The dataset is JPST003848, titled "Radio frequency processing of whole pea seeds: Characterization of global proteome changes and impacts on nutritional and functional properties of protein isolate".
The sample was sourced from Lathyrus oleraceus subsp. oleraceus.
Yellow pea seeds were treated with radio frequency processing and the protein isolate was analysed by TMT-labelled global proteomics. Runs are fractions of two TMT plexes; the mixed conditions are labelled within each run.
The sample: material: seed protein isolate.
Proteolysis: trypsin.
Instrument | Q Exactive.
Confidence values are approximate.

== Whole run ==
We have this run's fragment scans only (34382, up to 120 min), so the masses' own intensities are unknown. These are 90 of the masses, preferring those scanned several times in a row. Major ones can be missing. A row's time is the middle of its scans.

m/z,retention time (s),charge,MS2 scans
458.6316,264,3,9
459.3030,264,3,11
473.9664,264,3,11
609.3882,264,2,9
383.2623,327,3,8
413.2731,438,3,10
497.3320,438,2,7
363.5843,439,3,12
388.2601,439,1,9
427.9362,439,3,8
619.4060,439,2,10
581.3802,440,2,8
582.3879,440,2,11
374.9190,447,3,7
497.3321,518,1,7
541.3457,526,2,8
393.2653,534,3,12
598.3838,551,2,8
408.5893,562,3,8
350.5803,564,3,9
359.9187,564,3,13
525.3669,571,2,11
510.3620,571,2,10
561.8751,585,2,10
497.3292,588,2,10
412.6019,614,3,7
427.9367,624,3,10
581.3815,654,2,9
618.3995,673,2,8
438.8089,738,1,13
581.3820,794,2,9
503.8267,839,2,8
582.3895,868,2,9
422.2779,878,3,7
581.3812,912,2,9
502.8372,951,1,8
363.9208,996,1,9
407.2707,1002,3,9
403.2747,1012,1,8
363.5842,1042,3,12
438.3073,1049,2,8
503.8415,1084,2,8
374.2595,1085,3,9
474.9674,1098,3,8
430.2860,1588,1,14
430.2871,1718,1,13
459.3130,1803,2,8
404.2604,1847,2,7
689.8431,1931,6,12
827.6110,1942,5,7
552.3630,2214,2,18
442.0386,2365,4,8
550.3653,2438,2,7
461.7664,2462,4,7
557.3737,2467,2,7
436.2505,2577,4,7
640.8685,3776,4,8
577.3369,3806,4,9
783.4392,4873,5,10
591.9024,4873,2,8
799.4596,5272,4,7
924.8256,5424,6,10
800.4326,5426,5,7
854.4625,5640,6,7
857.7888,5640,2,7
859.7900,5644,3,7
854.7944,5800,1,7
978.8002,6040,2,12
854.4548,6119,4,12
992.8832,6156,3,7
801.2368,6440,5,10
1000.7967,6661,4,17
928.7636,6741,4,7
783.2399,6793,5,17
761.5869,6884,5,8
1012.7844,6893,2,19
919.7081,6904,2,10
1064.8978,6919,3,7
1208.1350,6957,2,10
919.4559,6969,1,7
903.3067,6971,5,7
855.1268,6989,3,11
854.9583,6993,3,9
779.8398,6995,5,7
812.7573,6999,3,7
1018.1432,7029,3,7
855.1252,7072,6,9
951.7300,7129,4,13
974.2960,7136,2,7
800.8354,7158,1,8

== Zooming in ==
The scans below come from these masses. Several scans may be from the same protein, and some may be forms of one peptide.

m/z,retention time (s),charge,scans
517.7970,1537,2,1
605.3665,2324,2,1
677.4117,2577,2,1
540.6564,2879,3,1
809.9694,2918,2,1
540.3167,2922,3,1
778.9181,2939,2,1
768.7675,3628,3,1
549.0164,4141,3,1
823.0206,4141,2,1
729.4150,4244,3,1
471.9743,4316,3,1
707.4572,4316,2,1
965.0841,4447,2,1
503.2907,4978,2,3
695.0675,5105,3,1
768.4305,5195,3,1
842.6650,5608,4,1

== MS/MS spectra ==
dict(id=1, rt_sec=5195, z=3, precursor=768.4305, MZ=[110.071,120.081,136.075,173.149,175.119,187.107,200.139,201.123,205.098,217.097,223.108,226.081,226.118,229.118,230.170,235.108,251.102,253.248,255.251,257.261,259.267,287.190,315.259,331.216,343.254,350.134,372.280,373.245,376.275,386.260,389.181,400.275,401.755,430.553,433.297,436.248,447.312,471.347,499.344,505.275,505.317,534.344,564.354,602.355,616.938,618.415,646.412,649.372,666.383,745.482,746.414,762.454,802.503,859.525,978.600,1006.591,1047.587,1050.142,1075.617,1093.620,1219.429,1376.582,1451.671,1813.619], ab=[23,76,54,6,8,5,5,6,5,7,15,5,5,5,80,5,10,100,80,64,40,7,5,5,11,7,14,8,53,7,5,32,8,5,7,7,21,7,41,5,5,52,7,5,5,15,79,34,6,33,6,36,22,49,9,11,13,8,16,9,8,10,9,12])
Assigned peaks: 120.081 (immonium F) | 136.075 (immonium Y) | 201.123 (int(LD-CO)) | 205.098 (int(GF)) | 217.097 (int(FS-H2O)) | 223.108 (int(SY-CO)) | 229.118 (int(LD)) | 230.170 (intact tag) | 235.108 (int(FS)) | 251.102 (int(SY)) | 287.190 (b1) | 350.134 (int(YAD)) | 372.280 (a2) | 376.275 (y1) | 400.275 (b2) | 447.312 (y2) | 471.347 (a3) | 499.344 (b3) | 534.344 (y3) | 618.415 (a4) | 646.412 (b4) | 649.372 (y4) | 745.482 (b5) | 762.454 (y5) | 802.503 (b6) | 859.525 (b7) | 978.600 (a8) | 1006.591 (b8) | 1047.587 (y8) | 1075.617 (b9-H2O) | 1093.620 (b9)
Peptide call: [TMT6plex]-GIVFVGGFSYADVLDSAK[TMT6plex]
Probability correct: 0.99
Protein: phosphoribosylformylglycinamidine synthase (KIW84_070666, A0A9D4VG90)

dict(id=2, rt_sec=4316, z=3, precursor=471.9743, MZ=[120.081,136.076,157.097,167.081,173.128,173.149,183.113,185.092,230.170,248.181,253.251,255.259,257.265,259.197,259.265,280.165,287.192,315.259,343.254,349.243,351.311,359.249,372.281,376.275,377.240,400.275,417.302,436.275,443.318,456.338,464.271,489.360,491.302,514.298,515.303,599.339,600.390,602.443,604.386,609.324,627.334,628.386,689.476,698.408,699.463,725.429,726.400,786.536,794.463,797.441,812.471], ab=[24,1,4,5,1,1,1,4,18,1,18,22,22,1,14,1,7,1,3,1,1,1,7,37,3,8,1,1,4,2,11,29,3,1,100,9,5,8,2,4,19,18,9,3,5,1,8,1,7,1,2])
Assigned peaks: 157.097 (int(PS-CO)) | 167.081 (int(PS-H2O)) | 185.092 (int(PS)) | 230.170 (intact tag) | 259.197 (a1) | 287.192 (b1) | 359.249 (y1-NH3) | 372.281 (a2) | 376.275 (y1) | 400.275 (b2) | 489.360 (y2) | 515.303 (b3) | 600.390 (a4) | 602.443 (y3) | 628.386 (b4) | 689.476 (y4) | 786.536 (y5) | 794.463 (b6-H2O) | 812.471 (b6)
Peptide call: [TMT6plex]-GIDIPSLLK[TMT6plex]
Probability correct: 0.75
Other contenders: [TMT6plex]-GLDIPSLLK[TMT6plex] (prob. 0.25)
I/L variants: identical fragment masses.
Protein: Glutamate dehydrogenase (KIW84_032986, A0A9D4XVG4)

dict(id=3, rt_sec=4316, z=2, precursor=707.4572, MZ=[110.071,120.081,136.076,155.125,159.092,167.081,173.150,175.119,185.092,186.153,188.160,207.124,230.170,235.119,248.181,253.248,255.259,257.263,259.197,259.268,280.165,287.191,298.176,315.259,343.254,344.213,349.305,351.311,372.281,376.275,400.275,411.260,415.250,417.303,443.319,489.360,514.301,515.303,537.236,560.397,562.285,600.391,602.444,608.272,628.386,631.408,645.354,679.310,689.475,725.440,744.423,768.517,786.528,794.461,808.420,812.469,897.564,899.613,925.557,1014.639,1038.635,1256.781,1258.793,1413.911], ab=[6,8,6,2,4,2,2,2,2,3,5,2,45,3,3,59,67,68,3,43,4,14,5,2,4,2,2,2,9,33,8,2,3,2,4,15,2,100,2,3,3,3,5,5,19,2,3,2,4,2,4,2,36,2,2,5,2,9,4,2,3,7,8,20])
Assigned peaks: 230.170 (intact tag) | 259.197 (a1) | 280.165 (int(IPS-H2O)) | 287.191 (b1) | 298.176 (int(IPS)) | 372.281 (a2) | 376.275 (y1) | 400.275 (b2) | 411.260 (int(IPSL)) | 489.360 (y2) | 515.303 (b3) | 600.391 (a4) | 602.444 (y3) | 628.386 (b4) | 689.475 (y4) | 725.440 (b5) | 768.517 (y5-H2O) | 786.528 (y5) | 794.461 (b6-H2O) | 812.469 (b6) | 897.564 (a7) | 899.613 (y6) | 925.557 (b7) | 1014.639 (y7) | 1038.635 (b8) | 1413.911 (precursor)
Peptide call: [TMT6plex]-GIDIPSLLK[TMT6plex]
Probability correct: 0.75
Other contenders: [TMT6plex]-GLDIPSLLK[TMT6plex] (prob. 0.25)
I/L variants: identical fragment masses.
Protein: Glutamate dehydrogenase (KIW84_032986, A0A9D4XVG4)

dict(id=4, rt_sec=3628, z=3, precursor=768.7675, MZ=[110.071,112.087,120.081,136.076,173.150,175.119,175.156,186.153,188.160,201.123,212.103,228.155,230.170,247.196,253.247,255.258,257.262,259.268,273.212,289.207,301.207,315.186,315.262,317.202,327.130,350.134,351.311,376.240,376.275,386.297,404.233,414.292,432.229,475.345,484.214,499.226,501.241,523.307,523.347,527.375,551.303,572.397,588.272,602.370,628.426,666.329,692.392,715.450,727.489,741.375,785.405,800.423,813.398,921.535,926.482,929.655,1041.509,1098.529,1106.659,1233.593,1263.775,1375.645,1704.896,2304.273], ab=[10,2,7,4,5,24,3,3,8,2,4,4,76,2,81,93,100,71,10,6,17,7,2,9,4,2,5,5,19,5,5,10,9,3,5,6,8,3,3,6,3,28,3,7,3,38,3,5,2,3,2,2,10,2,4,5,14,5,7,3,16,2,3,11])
Assigned peaks: 120.081 (immonium F) | 136.076 (immonium Y) | 230.170 (intact tag) | 289.207 (a1) | 317.202 (b1) | 350.134 (int(SFD)) | 376.240 (a2) | 376.275 (y1) | 404.233 (b2) | 475.345 (y2) | 523.307 (a3) | 551.303 (b3) | 572.397 (y3) | 666.329 (b4) | 692.392 (int(GYNK[TMT6plex])) | 785.405 (a5) | 813.398 (b5) | 926.482 (b6) | 929.655 (y4) | 1041.509 (b7) | 1098.529 (b8) | 1263.775 (y7) | 1375.645 (b10) | 2304.273 (precursor)
Peptide call: [TMT6plex]-SSFDFIDGYNK[TMT6plex]PVK[TMT6plex]
Probability correct: 0.99
Protein: a variant or close relative of Granule-bound starch synthase 1, chloroplastic/amyloplastic (Q43092)

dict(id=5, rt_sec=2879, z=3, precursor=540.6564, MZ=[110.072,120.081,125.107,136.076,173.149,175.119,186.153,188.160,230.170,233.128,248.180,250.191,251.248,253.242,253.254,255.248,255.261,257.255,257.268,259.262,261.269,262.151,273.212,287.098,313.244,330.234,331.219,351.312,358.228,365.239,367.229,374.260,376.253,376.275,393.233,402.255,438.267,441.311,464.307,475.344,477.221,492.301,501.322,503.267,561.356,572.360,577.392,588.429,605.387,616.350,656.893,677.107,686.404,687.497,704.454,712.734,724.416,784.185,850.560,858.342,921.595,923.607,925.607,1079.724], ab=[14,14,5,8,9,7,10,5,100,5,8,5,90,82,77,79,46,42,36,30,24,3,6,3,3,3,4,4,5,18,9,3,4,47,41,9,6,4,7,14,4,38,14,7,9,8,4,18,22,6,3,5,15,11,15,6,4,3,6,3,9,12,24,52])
Assigned peaks: 136.076 (immonium Y) | 230.170 (intact tag) | 331.219 (b1) | 374.260 (a2) | 376.275 (y1) | 402.255 (b2) | 501.322 (b3) | 561.356 (y4) | 572.360 (b4) | 686.404 (b5) | 724.416 (y5)
Peptide call: [TMT6plex]-TAVANIPYGGAK[TMT6plex]
Probability correct: 0.90
Protein: Glutamate dehydrogenase (KIW84_032986, A0A9D4XVG4)

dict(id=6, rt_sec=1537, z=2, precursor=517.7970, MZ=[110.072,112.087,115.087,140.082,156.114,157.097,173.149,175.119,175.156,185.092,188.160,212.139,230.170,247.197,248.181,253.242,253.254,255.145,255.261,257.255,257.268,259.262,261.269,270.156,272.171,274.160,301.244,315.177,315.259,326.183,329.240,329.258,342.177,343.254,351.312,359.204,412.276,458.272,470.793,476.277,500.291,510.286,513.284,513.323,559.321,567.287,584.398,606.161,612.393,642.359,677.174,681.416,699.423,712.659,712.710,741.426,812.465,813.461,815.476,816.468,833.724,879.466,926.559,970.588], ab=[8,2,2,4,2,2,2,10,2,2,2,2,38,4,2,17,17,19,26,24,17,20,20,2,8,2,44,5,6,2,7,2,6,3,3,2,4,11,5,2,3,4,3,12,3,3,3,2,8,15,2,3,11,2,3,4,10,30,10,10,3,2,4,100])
Assigned peaks: 112.087 (immonium R-NH3) | 175.119 (y1) | 230.170 (intact tag) | 255.145 (y2-NH3) | 272.171 (y2) | 301.244 (a1) | 329.240 (b1) | 342.177 (y3-NH3) | 359.204 (y3) | 412.276 (b2-CH4SO) | 458.272 (y4) | 476.277 (b2) | 513.323 (b3-CH4SO) | 559.321 (y5) | 612.393 (b4-CH4SO) | 642.359 (y6-CH4SO) | 699.423 (b5-CH4SO)
Peptide call: [TMT6plex]-VM[Oxidation]TVSPR
Probability correct: 0.99
Protein: Granule-bound starch synthase 1, chloroplastic/amyloplastic (Q43092)

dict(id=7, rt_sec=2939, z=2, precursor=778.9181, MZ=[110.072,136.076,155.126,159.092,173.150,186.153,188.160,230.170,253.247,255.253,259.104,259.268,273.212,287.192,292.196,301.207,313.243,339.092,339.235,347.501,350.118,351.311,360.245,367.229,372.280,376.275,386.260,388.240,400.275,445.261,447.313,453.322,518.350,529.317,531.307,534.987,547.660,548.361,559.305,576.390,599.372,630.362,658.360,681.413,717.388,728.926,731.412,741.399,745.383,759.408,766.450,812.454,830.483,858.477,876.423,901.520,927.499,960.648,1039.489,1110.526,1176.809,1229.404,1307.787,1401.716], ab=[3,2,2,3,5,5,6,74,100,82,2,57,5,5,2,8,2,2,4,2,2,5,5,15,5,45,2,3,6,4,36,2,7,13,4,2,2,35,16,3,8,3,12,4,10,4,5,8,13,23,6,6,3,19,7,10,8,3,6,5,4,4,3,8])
Assigned peaks: 136.076 (immonium Y) | 159.092 (immonium W) | 230.170 (intact tag) | 259.104 (int(SGN)) | 273.212 (a1) | 301.207 (b1) | 360.245 (a2) | 376.275 (y1) | 388.240 (b2) | 445.261 (b3) | 447.313 (y2) | 518.350 (y3) | 531.307 (a4) | 559.305 (b4) | 681.413 (y4) | 717.388 (a5) | 745.383 (b5) | 812.454 (y5) | 876.423 (b6) | 1039.489 (b7) | 1110.526 (b8)
Peptide call: [TMT6plex]-ASGNWMYAAK[TMT6plex]
Probability correct: 0.99
Protein: phosphoribosylformylglycinamidine synthase (KIW84_070666, A0A9D4VG90)

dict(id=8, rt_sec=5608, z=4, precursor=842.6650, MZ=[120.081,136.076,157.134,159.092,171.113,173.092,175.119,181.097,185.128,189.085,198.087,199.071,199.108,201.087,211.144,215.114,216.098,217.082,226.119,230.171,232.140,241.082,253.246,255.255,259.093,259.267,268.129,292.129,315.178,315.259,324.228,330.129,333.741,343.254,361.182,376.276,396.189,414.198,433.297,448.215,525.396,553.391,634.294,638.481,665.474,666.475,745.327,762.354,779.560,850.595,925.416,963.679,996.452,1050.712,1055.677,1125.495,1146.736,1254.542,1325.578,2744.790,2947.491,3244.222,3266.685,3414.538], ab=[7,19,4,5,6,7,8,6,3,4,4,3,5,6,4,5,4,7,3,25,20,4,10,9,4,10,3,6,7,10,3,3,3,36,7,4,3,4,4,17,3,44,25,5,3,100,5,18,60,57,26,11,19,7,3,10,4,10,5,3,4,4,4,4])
Assigned peaks: 120.081 (immonium F) | 136.076 (immonium Y) | 230.171 (intact tag) | 315.259 (a1) | 324.228 (int(PIL)) | 343.254 (b1) | 376.276 (y1) | 525.396 (a3) | 553.391 (b3) | 638.481 (a4) | 666.475 (b4) | 779.560 (b5)
Peptide call: [+229.1629]-LPILIHFHGGGFC[+45.9877]ITEPDC[+45.9877]FM[+15.9949]YYK[+229.1629]
Probability correct: 0.60
Protein: Hsr203J homolog (Q9SSY8), if the peptide is right

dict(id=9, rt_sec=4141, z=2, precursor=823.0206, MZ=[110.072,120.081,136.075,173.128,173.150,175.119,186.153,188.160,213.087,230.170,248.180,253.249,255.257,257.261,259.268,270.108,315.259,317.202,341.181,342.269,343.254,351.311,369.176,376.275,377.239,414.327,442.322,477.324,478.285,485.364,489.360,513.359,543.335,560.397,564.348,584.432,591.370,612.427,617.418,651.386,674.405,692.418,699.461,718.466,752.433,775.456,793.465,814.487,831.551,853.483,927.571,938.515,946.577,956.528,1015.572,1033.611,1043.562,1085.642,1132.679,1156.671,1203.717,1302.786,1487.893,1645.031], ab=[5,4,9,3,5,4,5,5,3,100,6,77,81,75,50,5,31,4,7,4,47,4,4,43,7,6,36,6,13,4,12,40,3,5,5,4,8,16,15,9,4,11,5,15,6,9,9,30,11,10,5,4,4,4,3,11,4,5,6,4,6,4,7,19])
Assigned peaks: 230.170 (intact tag) | 315.259 (a1) | 343.254 (b1) | 376.275 (y1) | 414.327 (a2) | 442.322 (b2) | 485.364 (a3) | 489.360 (y2) | 513.359 (b3) | 560.397 (y3) | 584.432 (a4) | 612.427 (b4) | 617.418 (y4) | 699.461 (b5) | 718.466 (y5) | 814.487 (b6) | 831.551 (y6) | 927.571 (b7) | 946.577 (y7) | 1033.611 (y8) | 1085.642 (b9) | 1132.679 (y9) | 1156.671 (b10) | 1203.717 (y10) | 1302.786 (y11) | 1645.031 (precursor)
Peptide call: [TMT6plex]-IVAVSDITGAIK[TMT6plex]
Probability correct: 0.99
Protein: Glutamate dehydrogenase (KIW84_032986, A0A9D4XVG4)

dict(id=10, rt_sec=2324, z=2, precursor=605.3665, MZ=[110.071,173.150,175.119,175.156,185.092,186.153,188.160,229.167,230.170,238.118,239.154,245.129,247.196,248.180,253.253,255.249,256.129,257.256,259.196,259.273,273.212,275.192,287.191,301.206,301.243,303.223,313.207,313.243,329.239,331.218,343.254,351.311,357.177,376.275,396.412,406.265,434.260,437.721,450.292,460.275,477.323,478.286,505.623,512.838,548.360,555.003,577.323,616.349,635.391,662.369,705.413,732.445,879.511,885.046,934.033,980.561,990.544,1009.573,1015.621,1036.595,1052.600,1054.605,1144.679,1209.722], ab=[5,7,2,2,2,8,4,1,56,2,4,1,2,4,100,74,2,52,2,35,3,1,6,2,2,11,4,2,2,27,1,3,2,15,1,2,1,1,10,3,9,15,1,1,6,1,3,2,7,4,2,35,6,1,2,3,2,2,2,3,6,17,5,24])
Assigned peaks: 230.170 (intact tag) | 238.118 (int(PSA-H2O)) | 256.129 (int(PSA)) | 303.223 (a1) | 331.218 (b1) | 357.177 (int(PSAT)) | 376.275 (y1) | 450.292 (a2) | 460.275 (b2-H2O) | 477.323 (y2) | 478.286 (b2) | 548.360 (y3) | 635.391 (y4) | 662.369 (b4) | 732.445 (y5) | 879.511 (y6) | 1209.722 (precursor)
Peptide call: [TMT6plex]-TFPSATK[TMT6plex]
Probability correct: 0.99
Protein: Long-chain-fatty-acid--CoA ligase (KIW84_025425, A0A9D5BD63)

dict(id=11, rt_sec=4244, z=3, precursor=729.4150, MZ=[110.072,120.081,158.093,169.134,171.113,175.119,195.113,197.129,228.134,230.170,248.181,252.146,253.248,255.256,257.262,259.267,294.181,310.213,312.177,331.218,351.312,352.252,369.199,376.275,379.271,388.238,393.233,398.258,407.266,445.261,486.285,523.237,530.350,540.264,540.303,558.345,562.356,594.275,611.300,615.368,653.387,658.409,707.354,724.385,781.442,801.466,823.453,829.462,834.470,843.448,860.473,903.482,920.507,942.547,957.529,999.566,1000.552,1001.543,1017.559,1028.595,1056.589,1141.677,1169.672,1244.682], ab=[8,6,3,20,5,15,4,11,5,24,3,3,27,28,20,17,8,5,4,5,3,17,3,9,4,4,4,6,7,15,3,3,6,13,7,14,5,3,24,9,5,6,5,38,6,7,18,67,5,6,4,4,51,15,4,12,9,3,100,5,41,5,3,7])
Assigned peaks: 110.072 (immonium H) | 158.093 (y1-NH3) | 169.134 (int(PV-CO)) | 171.113 (int(GL)) | 175.119 (y1) | 195.113 (int(PP)) | 197.129 (int(PV)) | 228.134 (int(GGL)) | 230.170 (intact tag) | 294.181 (int(PPV)) | 310.213 (int(PVL)) | 312.177 (y2) | 331.218 (b1) | 369.199 (y3) | 388.238 (b2) | 407.266 (int(LPPV)) | 445.261 (b3) | 523.237 (y5-NH3) | 530.350 (a4) | 540.264 (y5) | 558.345 (b4) | 594.275 (y6-NH3) | 611.300 (y6) | 615.368 (b5) | 707.354 (y7-NH3) | 724.385 (y7) | 801.466 (a7) | 823.453 (y8) | 829.462 (b7) | 903.482 (y9-NH3) | 920.507 (y9) | 942.547 (b8) | 999.566 (b9) | 1017.559 (y10) | 1028.595 (a10) | 1056.589 (b10) | 1141.677 (a11) | 1169.672 (b11) | 1244.682 (y13)
Peptide call: [TMT6plex]-TGGLGDVLGGLPPVLAGNGHR
Probability correct: 0.99
Protein: Granule-bound starch synthase 1, chloroplastic/amyloplastic (Q43092)

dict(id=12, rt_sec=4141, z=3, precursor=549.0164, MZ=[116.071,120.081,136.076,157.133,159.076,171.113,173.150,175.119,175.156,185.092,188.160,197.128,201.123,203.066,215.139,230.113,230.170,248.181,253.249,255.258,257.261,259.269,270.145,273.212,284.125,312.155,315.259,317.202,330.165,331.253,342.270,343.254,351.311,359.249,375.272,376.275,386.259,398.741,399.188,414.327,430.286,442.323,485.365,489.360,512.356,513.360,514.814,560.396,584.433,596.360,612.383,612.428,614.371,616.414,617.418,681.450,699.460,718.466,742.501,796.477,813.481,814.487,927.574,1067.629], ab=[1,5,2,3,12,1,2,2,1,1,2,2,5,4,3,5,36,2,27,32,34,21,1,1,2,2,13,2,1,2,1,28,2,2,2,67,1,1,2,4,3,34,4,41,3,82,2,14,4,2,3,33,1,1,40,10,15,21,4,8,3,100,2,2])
The same neutral mass as scan 9, at another charge and at about the same time. Recurring here: scan 9's b5, b6, b7, y1, y2, y3, y4 and y5.
Assigned peaks: 159.076 (int(TG)) | 171.113 (int(VA)) | 197.128 (int(IT-H2O)) | 203.066 (int(SD)) | 215.139 (int(IT)) | 230.113 (int(TGA)) | 230.170 (intact tag) | 312.155 (int(DIT-H2O)) | 315.259 (a1) | 330.165 (int(DIT)) | 343.254 (b1) | 359.249 (y1-NH3) | 376.275 (y1) | 414.327 (a2) | 442.323 (b2) | 485.365 (a3) | 489.360 (y2) | 513.360 (b3) | 560.396 (y3) | 584.433 (a4) | 612.428 (b4) | 617.418 (y4) | 681.450 (b5-H2O) | 699.460 (b5) | 718.466 (y5) | 796.477 (b6-H2O) | 814.487 (b6) | 927.574 (b7) | 1067.629 (b9-H2O)
Peptide call: [TMT6plex]-IVAVSDITGAIK[TMT6plex]
Probability correct: 0.99
Protein: Glutamate dehydrogenase (KIW84_032986, A0A9D4XVG4)

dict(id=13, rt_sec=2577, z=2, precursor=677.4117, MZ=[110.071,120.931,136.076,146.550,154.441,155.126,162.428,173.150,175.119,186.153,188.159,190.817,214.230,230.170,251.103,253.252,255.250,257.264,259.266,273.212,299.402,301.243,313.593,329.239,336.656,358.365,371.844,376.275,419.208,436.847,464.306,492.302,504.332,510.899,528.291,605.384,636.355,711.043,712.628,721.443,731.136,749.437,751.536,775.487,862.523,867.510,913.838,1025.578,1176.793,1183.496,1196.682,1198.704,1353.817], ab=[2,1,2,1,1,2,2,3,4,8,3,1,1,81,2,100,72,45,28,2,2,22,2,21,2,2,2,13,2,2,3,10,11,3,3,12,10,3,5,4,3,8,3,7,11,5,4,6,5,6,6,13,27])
Assigned peaks: 136.076 (immonium Y) | 230.170 (intact tag) | 301.243 (a1) | 329.239 (b1) | 376.275 (y1) | 464.306 (a2) | 492.302 (b2) | 504.332 (y2) | 605.384 (y3) | 636.355 (b4) | 721.443 (a5) | 749.437 (b5) | 775.487 (y5) | 862.523 (y6) | 1025.578 (y7) | 1353.817 (precursor)
Peptide call: [TMT6plex]-VYSGLTQK[TMT6plex]
Probability correct: 0.99
Protein: Long-chain-fatty-acid--CoA ligase (KIW84_025425, A0A9D5BD63)

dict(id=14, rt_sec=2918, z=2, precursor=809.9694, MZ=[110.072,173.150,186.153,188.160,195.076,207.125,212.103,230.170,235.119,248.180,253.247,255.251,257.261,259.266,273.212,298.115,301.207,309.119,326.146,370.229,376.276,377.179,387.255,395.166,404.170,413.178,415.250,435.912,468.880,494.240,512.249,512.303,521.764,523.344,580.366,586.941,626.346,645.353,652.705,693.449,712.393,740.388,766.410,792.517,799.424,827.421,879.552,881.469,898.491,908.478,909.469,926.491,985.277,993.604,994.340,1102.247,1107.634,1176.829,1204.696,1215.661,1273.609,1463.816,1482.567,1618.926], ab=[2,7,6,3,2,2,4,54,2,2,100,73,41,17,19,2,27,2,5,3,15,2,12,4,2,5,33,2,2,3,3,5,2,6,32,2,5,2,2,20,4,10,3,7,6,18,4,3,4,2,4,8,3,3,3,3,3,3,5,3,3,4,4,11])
Assigned peaks: 230.170 (intact tag) | 273.212 (a1) | 301.207 (b1) | 326.146 (int(NPN)) | 376.276 (y1) | 387.255 (a2) | 413.178 (int(PNNS)) | 415.250 (b2) | 512.249 (int(PNNSV)) | 512.303 (b3) | 523.344 (y2) | 580.366 (y3) | 626.346 (b4) | 693.449 (y4) | 712.393 (a5) | 740.388 (b5) | 792.517 (y5) | 799.424 (a6) | 827.421 (b6) | 879.552 (y6) | 898.491 (a7) | 908.478 (b7-H2O) | 909.469 (b7-NH3) | 926.491 (b7) | 1107.634 (y8) | 1204.696 (y9) | 1618.926 (precursor)
Peptide call: [TMT6plex]-ANPNNSVIGFK[TMT6plex]
Probability correct: 0.99
Protein: phosphoribosylformylglycinamidine synthase (KIW84_070666, A0A9D4VG90)

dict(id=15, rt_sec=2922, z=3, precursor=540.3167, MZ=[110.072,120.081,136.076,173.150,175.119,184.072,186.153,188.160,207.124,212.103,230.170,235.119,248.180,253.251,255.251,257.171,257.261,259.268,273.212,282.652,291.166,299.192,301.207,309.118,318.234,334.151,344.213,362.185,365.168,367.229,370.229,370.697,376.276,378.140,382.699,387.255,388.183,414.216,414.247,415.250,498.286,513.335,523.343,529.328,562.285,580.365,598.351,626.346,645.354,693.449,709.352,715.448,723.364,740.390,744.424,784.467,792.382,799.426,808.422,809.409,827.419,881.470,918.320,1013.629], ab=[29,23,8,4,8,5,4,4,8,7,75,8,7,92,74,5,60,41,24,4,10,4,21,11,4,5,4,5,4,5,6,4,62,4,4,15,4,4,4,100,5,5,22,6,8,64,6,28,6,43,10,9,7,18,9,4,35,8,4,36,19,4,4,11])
The same neutral mass as scan 14, at another charge and at about the same time. Shared peaks include that scan's b2, b4, b5, b6, y1, y2, y3 and y4.
Assigned peaks: 120.081 (immonium F) | 212.103 (int(NP)) | 230.170 (intact tag) | 273.212 (a1) | 301.207 (b1) | 376.276 (y1) | 387.255 (a2) | 415.250 (b2) | 523.343 (y2) | 580.365 (y3) | 598.351 (a4) | 626.346 (b4) | 693.449 (y4) | 723.364 (b5-NH3) | 740.390 (b5) | 799.426 (a6) | 809.409 (b6-H2O) | 827.419 (b6)
Peptide call: [TMT6plex]-ANPNNSVIGFK[TMT6plex]
Probability correct: 0.99
Protein: phosphoribosylformylglycinamidine synthase (KIW84_070666, A0A9D4VG90)

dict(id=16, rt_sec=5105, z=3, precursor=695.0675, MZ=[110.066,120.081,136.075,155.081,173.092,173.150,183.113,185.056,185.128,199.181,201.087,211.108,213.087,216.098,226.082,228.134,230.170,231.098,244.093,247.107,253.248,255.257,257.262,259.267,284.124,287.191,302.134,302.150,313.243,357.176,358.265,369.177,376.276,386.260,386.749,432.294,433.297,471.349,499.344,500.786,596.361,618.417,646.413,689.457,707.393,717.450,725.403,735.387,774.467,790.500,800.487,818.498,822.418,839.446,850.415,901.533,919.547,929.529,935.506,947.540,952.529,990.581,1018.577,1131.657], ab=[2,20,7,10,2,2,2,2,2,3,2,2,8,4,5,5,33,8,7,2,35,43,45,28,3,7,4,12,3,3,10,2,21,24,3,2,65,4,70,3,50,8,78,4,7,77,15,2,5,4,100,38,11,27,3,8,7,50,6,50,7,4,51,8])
Assigned peaks: 120.081 (immonium F) | 136.075 (immonium Y) | 155.081 (int(AT-H2O)) | 173.092 (int(AT)) | 185.128 (int(AL)) | 201.087 (int(EA)) | 213.087 (int(TE-H2O)) | 216.098 (int(NE-CO)) | 226.082 (int(NE-H2O)) | 228.134 (int(LN)) | 230.170 (intact tag) | 231.098 (int(TE)) | 244.093 (int(NE)) | 284.124 (int(ATE-H2O)) | 287.191 (b1) | 302.134 (int(ATE)) | 357.176 (int(LNE)) | 358.265 (a2) | 376.276 (y1) | 386.260 (b2) | 433.297 (y2) | 471.349 (a3) | 499.344 (b3) | 596.361 (y3) | 618.417 (a4) | 646.413 (b4) | 689.457 (a5) | 707.393 (y4-H2O) | 717.450 (b5) | 725.403 (y4) | 790.500 (a6) | 800.487 (b6-H2O) | 818.498 (b6) | 822.418 (y5-NH3) | 839.446 (y5) | 919.547 (a7) | 929.529 (b7-H2O) | 935.506 (y6-NH3) | 947.540 (b7) | 952.529 (y6) | 990.581 (a8) | 1018.577 (b8) | 1131.657 (b9)
Peptide call: [TMT6plex]-GVLFATEALLNEYGK[TMT6plex]
Probability correct: 0.99
Protein: Glutamate dehydrogenase (KIW84_032986, A0A9D4XVG4)

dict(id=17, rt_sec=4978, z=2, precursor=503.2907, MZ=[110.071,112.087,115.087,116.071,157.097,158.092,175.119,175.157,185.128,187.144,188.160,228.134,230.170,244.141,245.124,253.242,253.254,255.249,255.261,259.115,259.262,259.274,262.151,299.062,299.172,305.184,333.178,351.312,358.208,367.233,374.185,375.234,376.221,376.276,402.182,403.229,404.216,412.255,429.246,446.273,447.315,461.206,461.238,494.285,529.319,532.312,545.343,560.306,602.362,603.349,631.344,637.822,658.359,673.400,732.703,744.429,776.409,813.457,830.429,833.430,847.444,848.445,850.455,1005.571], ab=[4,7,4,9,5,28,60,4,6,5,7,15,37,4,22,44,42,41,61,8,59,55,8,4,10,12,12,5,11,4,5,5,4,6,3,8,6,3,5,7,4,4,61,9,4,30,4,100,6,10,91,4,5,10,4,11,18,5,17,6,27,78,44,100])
Assigned peaks: 112.087 (immonium R-NH3) | 158.092 (y1-NH3) | 175.119 (y1) | 230.170 (intact tag) | 244.141 (y2-H2O) | 245.124 (y2-NH3) | 262.151 (y2) | 358.208 (y3-NH3) | 375.234 (y3) | 429.246 (y4-NH3) | 446.273 (y4) | 494.285 (precursor-H2O++) | 532.312 (a3) | 560.306 (b3) | 603.349 (a4) | 631.344 (b4) | 744.429 (b5) | 813.457 (b6-H2O) | 1005.571 (precursor)
Peptide call: [TMT6plex]-GWSAISR
Probability correct: 0.55
Other contenders: [TMT6plex]-GWSASIR (prob. 0.15)
These differ by one swap of neighbours.

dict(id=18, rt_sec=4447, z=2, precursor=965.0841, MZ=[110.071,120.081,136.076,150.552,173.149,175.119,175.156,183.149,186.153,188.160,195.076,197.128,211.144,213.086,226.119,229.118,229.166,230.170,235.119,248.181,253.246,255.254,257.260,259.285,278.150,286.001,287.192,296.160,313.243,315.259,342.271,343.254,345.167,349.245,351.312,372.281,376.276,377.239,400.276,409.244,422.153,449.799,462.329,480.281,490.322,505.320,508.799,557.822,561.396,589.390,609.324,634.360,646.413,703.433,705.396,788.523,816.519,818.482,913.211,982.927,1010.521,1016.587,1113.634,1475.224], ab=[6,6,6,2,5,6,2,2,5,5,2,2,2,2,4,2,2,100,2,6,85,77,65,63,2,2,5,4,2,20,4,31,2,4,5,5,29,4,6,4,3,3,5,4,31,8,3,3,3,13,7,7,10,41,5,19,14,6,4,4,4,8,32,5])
Assigned peaks: 120.081 (immonium F) | 230.170 (intact tag) | 278.150 (int(PPT-H2O)) | 296.160 (int(PPT)) | 315.259 (a1) | 343.254 (b1) | 376.276 (y1) | 409.244 (int(LPPT)) | 462.329 (a2) | 480.281 (int(PPTLA)) | 490.322 (b2) | 505.320 (y2) | 508.799 (y7++) | 561.396 (a3) | 589.390 (b3) | 609.324 (int(PPTLAE)) | 634.360 (y3) | 646.413 (b4) | 703.433 (b5) | 705.396 (y4) | 788.523 (a6) | 816.519 (b6) | 818.482 (y5) | 1016.587 (y7) | 1113.634 (y8)
Peptide call: [TMT6plex]-IFVGGLPPTLAEEK[TMT6plex]
Probability correct: 0.90
Protein: RRM domain-containing protein (KIW84_063745, A0A9D4WCF7)

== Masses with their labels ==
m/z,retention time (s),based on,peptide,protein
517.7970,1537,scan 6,[TMT6plex]-VM[Oxidation]TVSPR,"Granule-bound starch synthase 1, chloroplastic/amyloplastic (Q43092)"
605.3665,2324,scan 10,[TMT6plex]-TFPSATK[TMT6plex],Long-chain-fatty-acid--CoA ligase (A0A9D5BD63)
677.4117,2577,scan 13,[TMT6plex]-VYSGLTQK[TMT6plex],Long-chain-fatty-acid--CoA ligase (A0A9D5BD63)
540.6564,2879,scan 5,[TMT6plex]-TAVANIPYGGAK[TMT6plex],Glutamate dehydrogenase (A0A9D4XVG4)
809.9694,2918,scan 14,[TMT6plex]-ANPNNSVIGFK[TMT6plex],phosphoribosylformylglycinamidine synthase (A0A9D4VG90)
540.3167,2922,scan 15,[TMT6plex]-ANPNNSVIGFK[TMT6plex],phosphoribosylformylglycinamidine synthase (A0A9D4VG90)
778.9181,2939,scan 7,[TMT6plex]-ASGNWMYAAK[TMT6plex],phosphoribosylformylglycinamidine synthase (A0A9D4VG90)
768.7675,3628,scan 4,[TMT6plex]-SSFDFIDGYNK[TMT6plex]PVK[TMT6plex],"a variant or close relative of Granule-bound starch synthase 1, chloroplastic/amyloplastic (Q43092)"
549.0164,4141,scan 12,[TMT6plex]-IVAVSDITGAIK[TMT6plex],Glutamate dehydrogenase (A0A9D4XVG4)
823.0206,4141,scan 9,[TMT6plex]-IVAVSDITGAIK[TMT6plex],Glutamate dehydrogenase (A0A9D4XVG4)
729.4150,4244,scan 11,[TMT6plex]-TGGLGDVLGGLPPVLAGNGHR,"Granule-bound starch synthase 1, chloroplastic/amyloplastic (Q43092)"
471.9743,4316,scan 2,[TMT6plex]-GIDIPSLLK[TMT6plex] (I or L uncertain),Glutamate dehydrogenase (A0A9D4XVG4)
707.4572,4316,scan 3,[TMT6plex]-GIDIPSLLK[TMT6plex] (I or L uncertain),Glutamate dehydrogenase (A0A9D4XVG4)
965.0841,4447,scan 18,[TMT6plex]-IFVGGLPPTLAEEK[TMT6plex],RRM domain-containing protein (A0A9D4WCF7)
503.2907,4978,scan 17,[TMT6plex]-GWSAISR (uncertain),-
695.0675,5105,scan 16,[TMT6plex]-GVLFATEALLNEYGK[TMT6plex],Glutamate dehydrogenase (A0A9D4XVG4)
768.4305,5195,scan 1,[TMT6plex]-GIVFVGGFSYADVLDSAK[TMT6plex],phosphoribosylformylglycinamidine synthase (A0A9D4VG90)
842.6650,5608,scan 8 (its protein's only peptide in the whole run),[+229.1629]-LPILIHFHGGGFC[+45.9877]ITEPDC[+45.9877]FM[+15.9949]YYK[+229.1629] (uncertain),"Hsr203J homolog (Q9SSY8), if the peptide is right (rests on one peptide)"

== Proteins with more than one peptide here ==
- Scans 1, 7, 14 and 15: 3 peptides of phosphoribosylformylglycinamidine synthase (KIW84_070666, A0A9D4VG90). These scans cover residues 347-357, 846-855 and 1188-1205 of its 1410 residues.
- Scans 2, 3, 5, 9, 12 and 16: 4 peptides of Glutamate dehydrogenase (KIW84_032986, A0A9D4XVG4). These scans cover residues 91-102, 188-202, 232-243 and 247-255 of its 411 residues.
- Scans 4, 6 and 11: 3 peptides of Granule-bound starch synthase 1, chloroplastic/amyloplastic (Q43092) or of its close relatives.
- Scans 10 and 13: 2 peptides of Long-chain-fatty-acid--CoA ligase (KIW84_025425, A0A9D5BD63). These scans cover residues 167-173 and 328-335 of its 662 residues.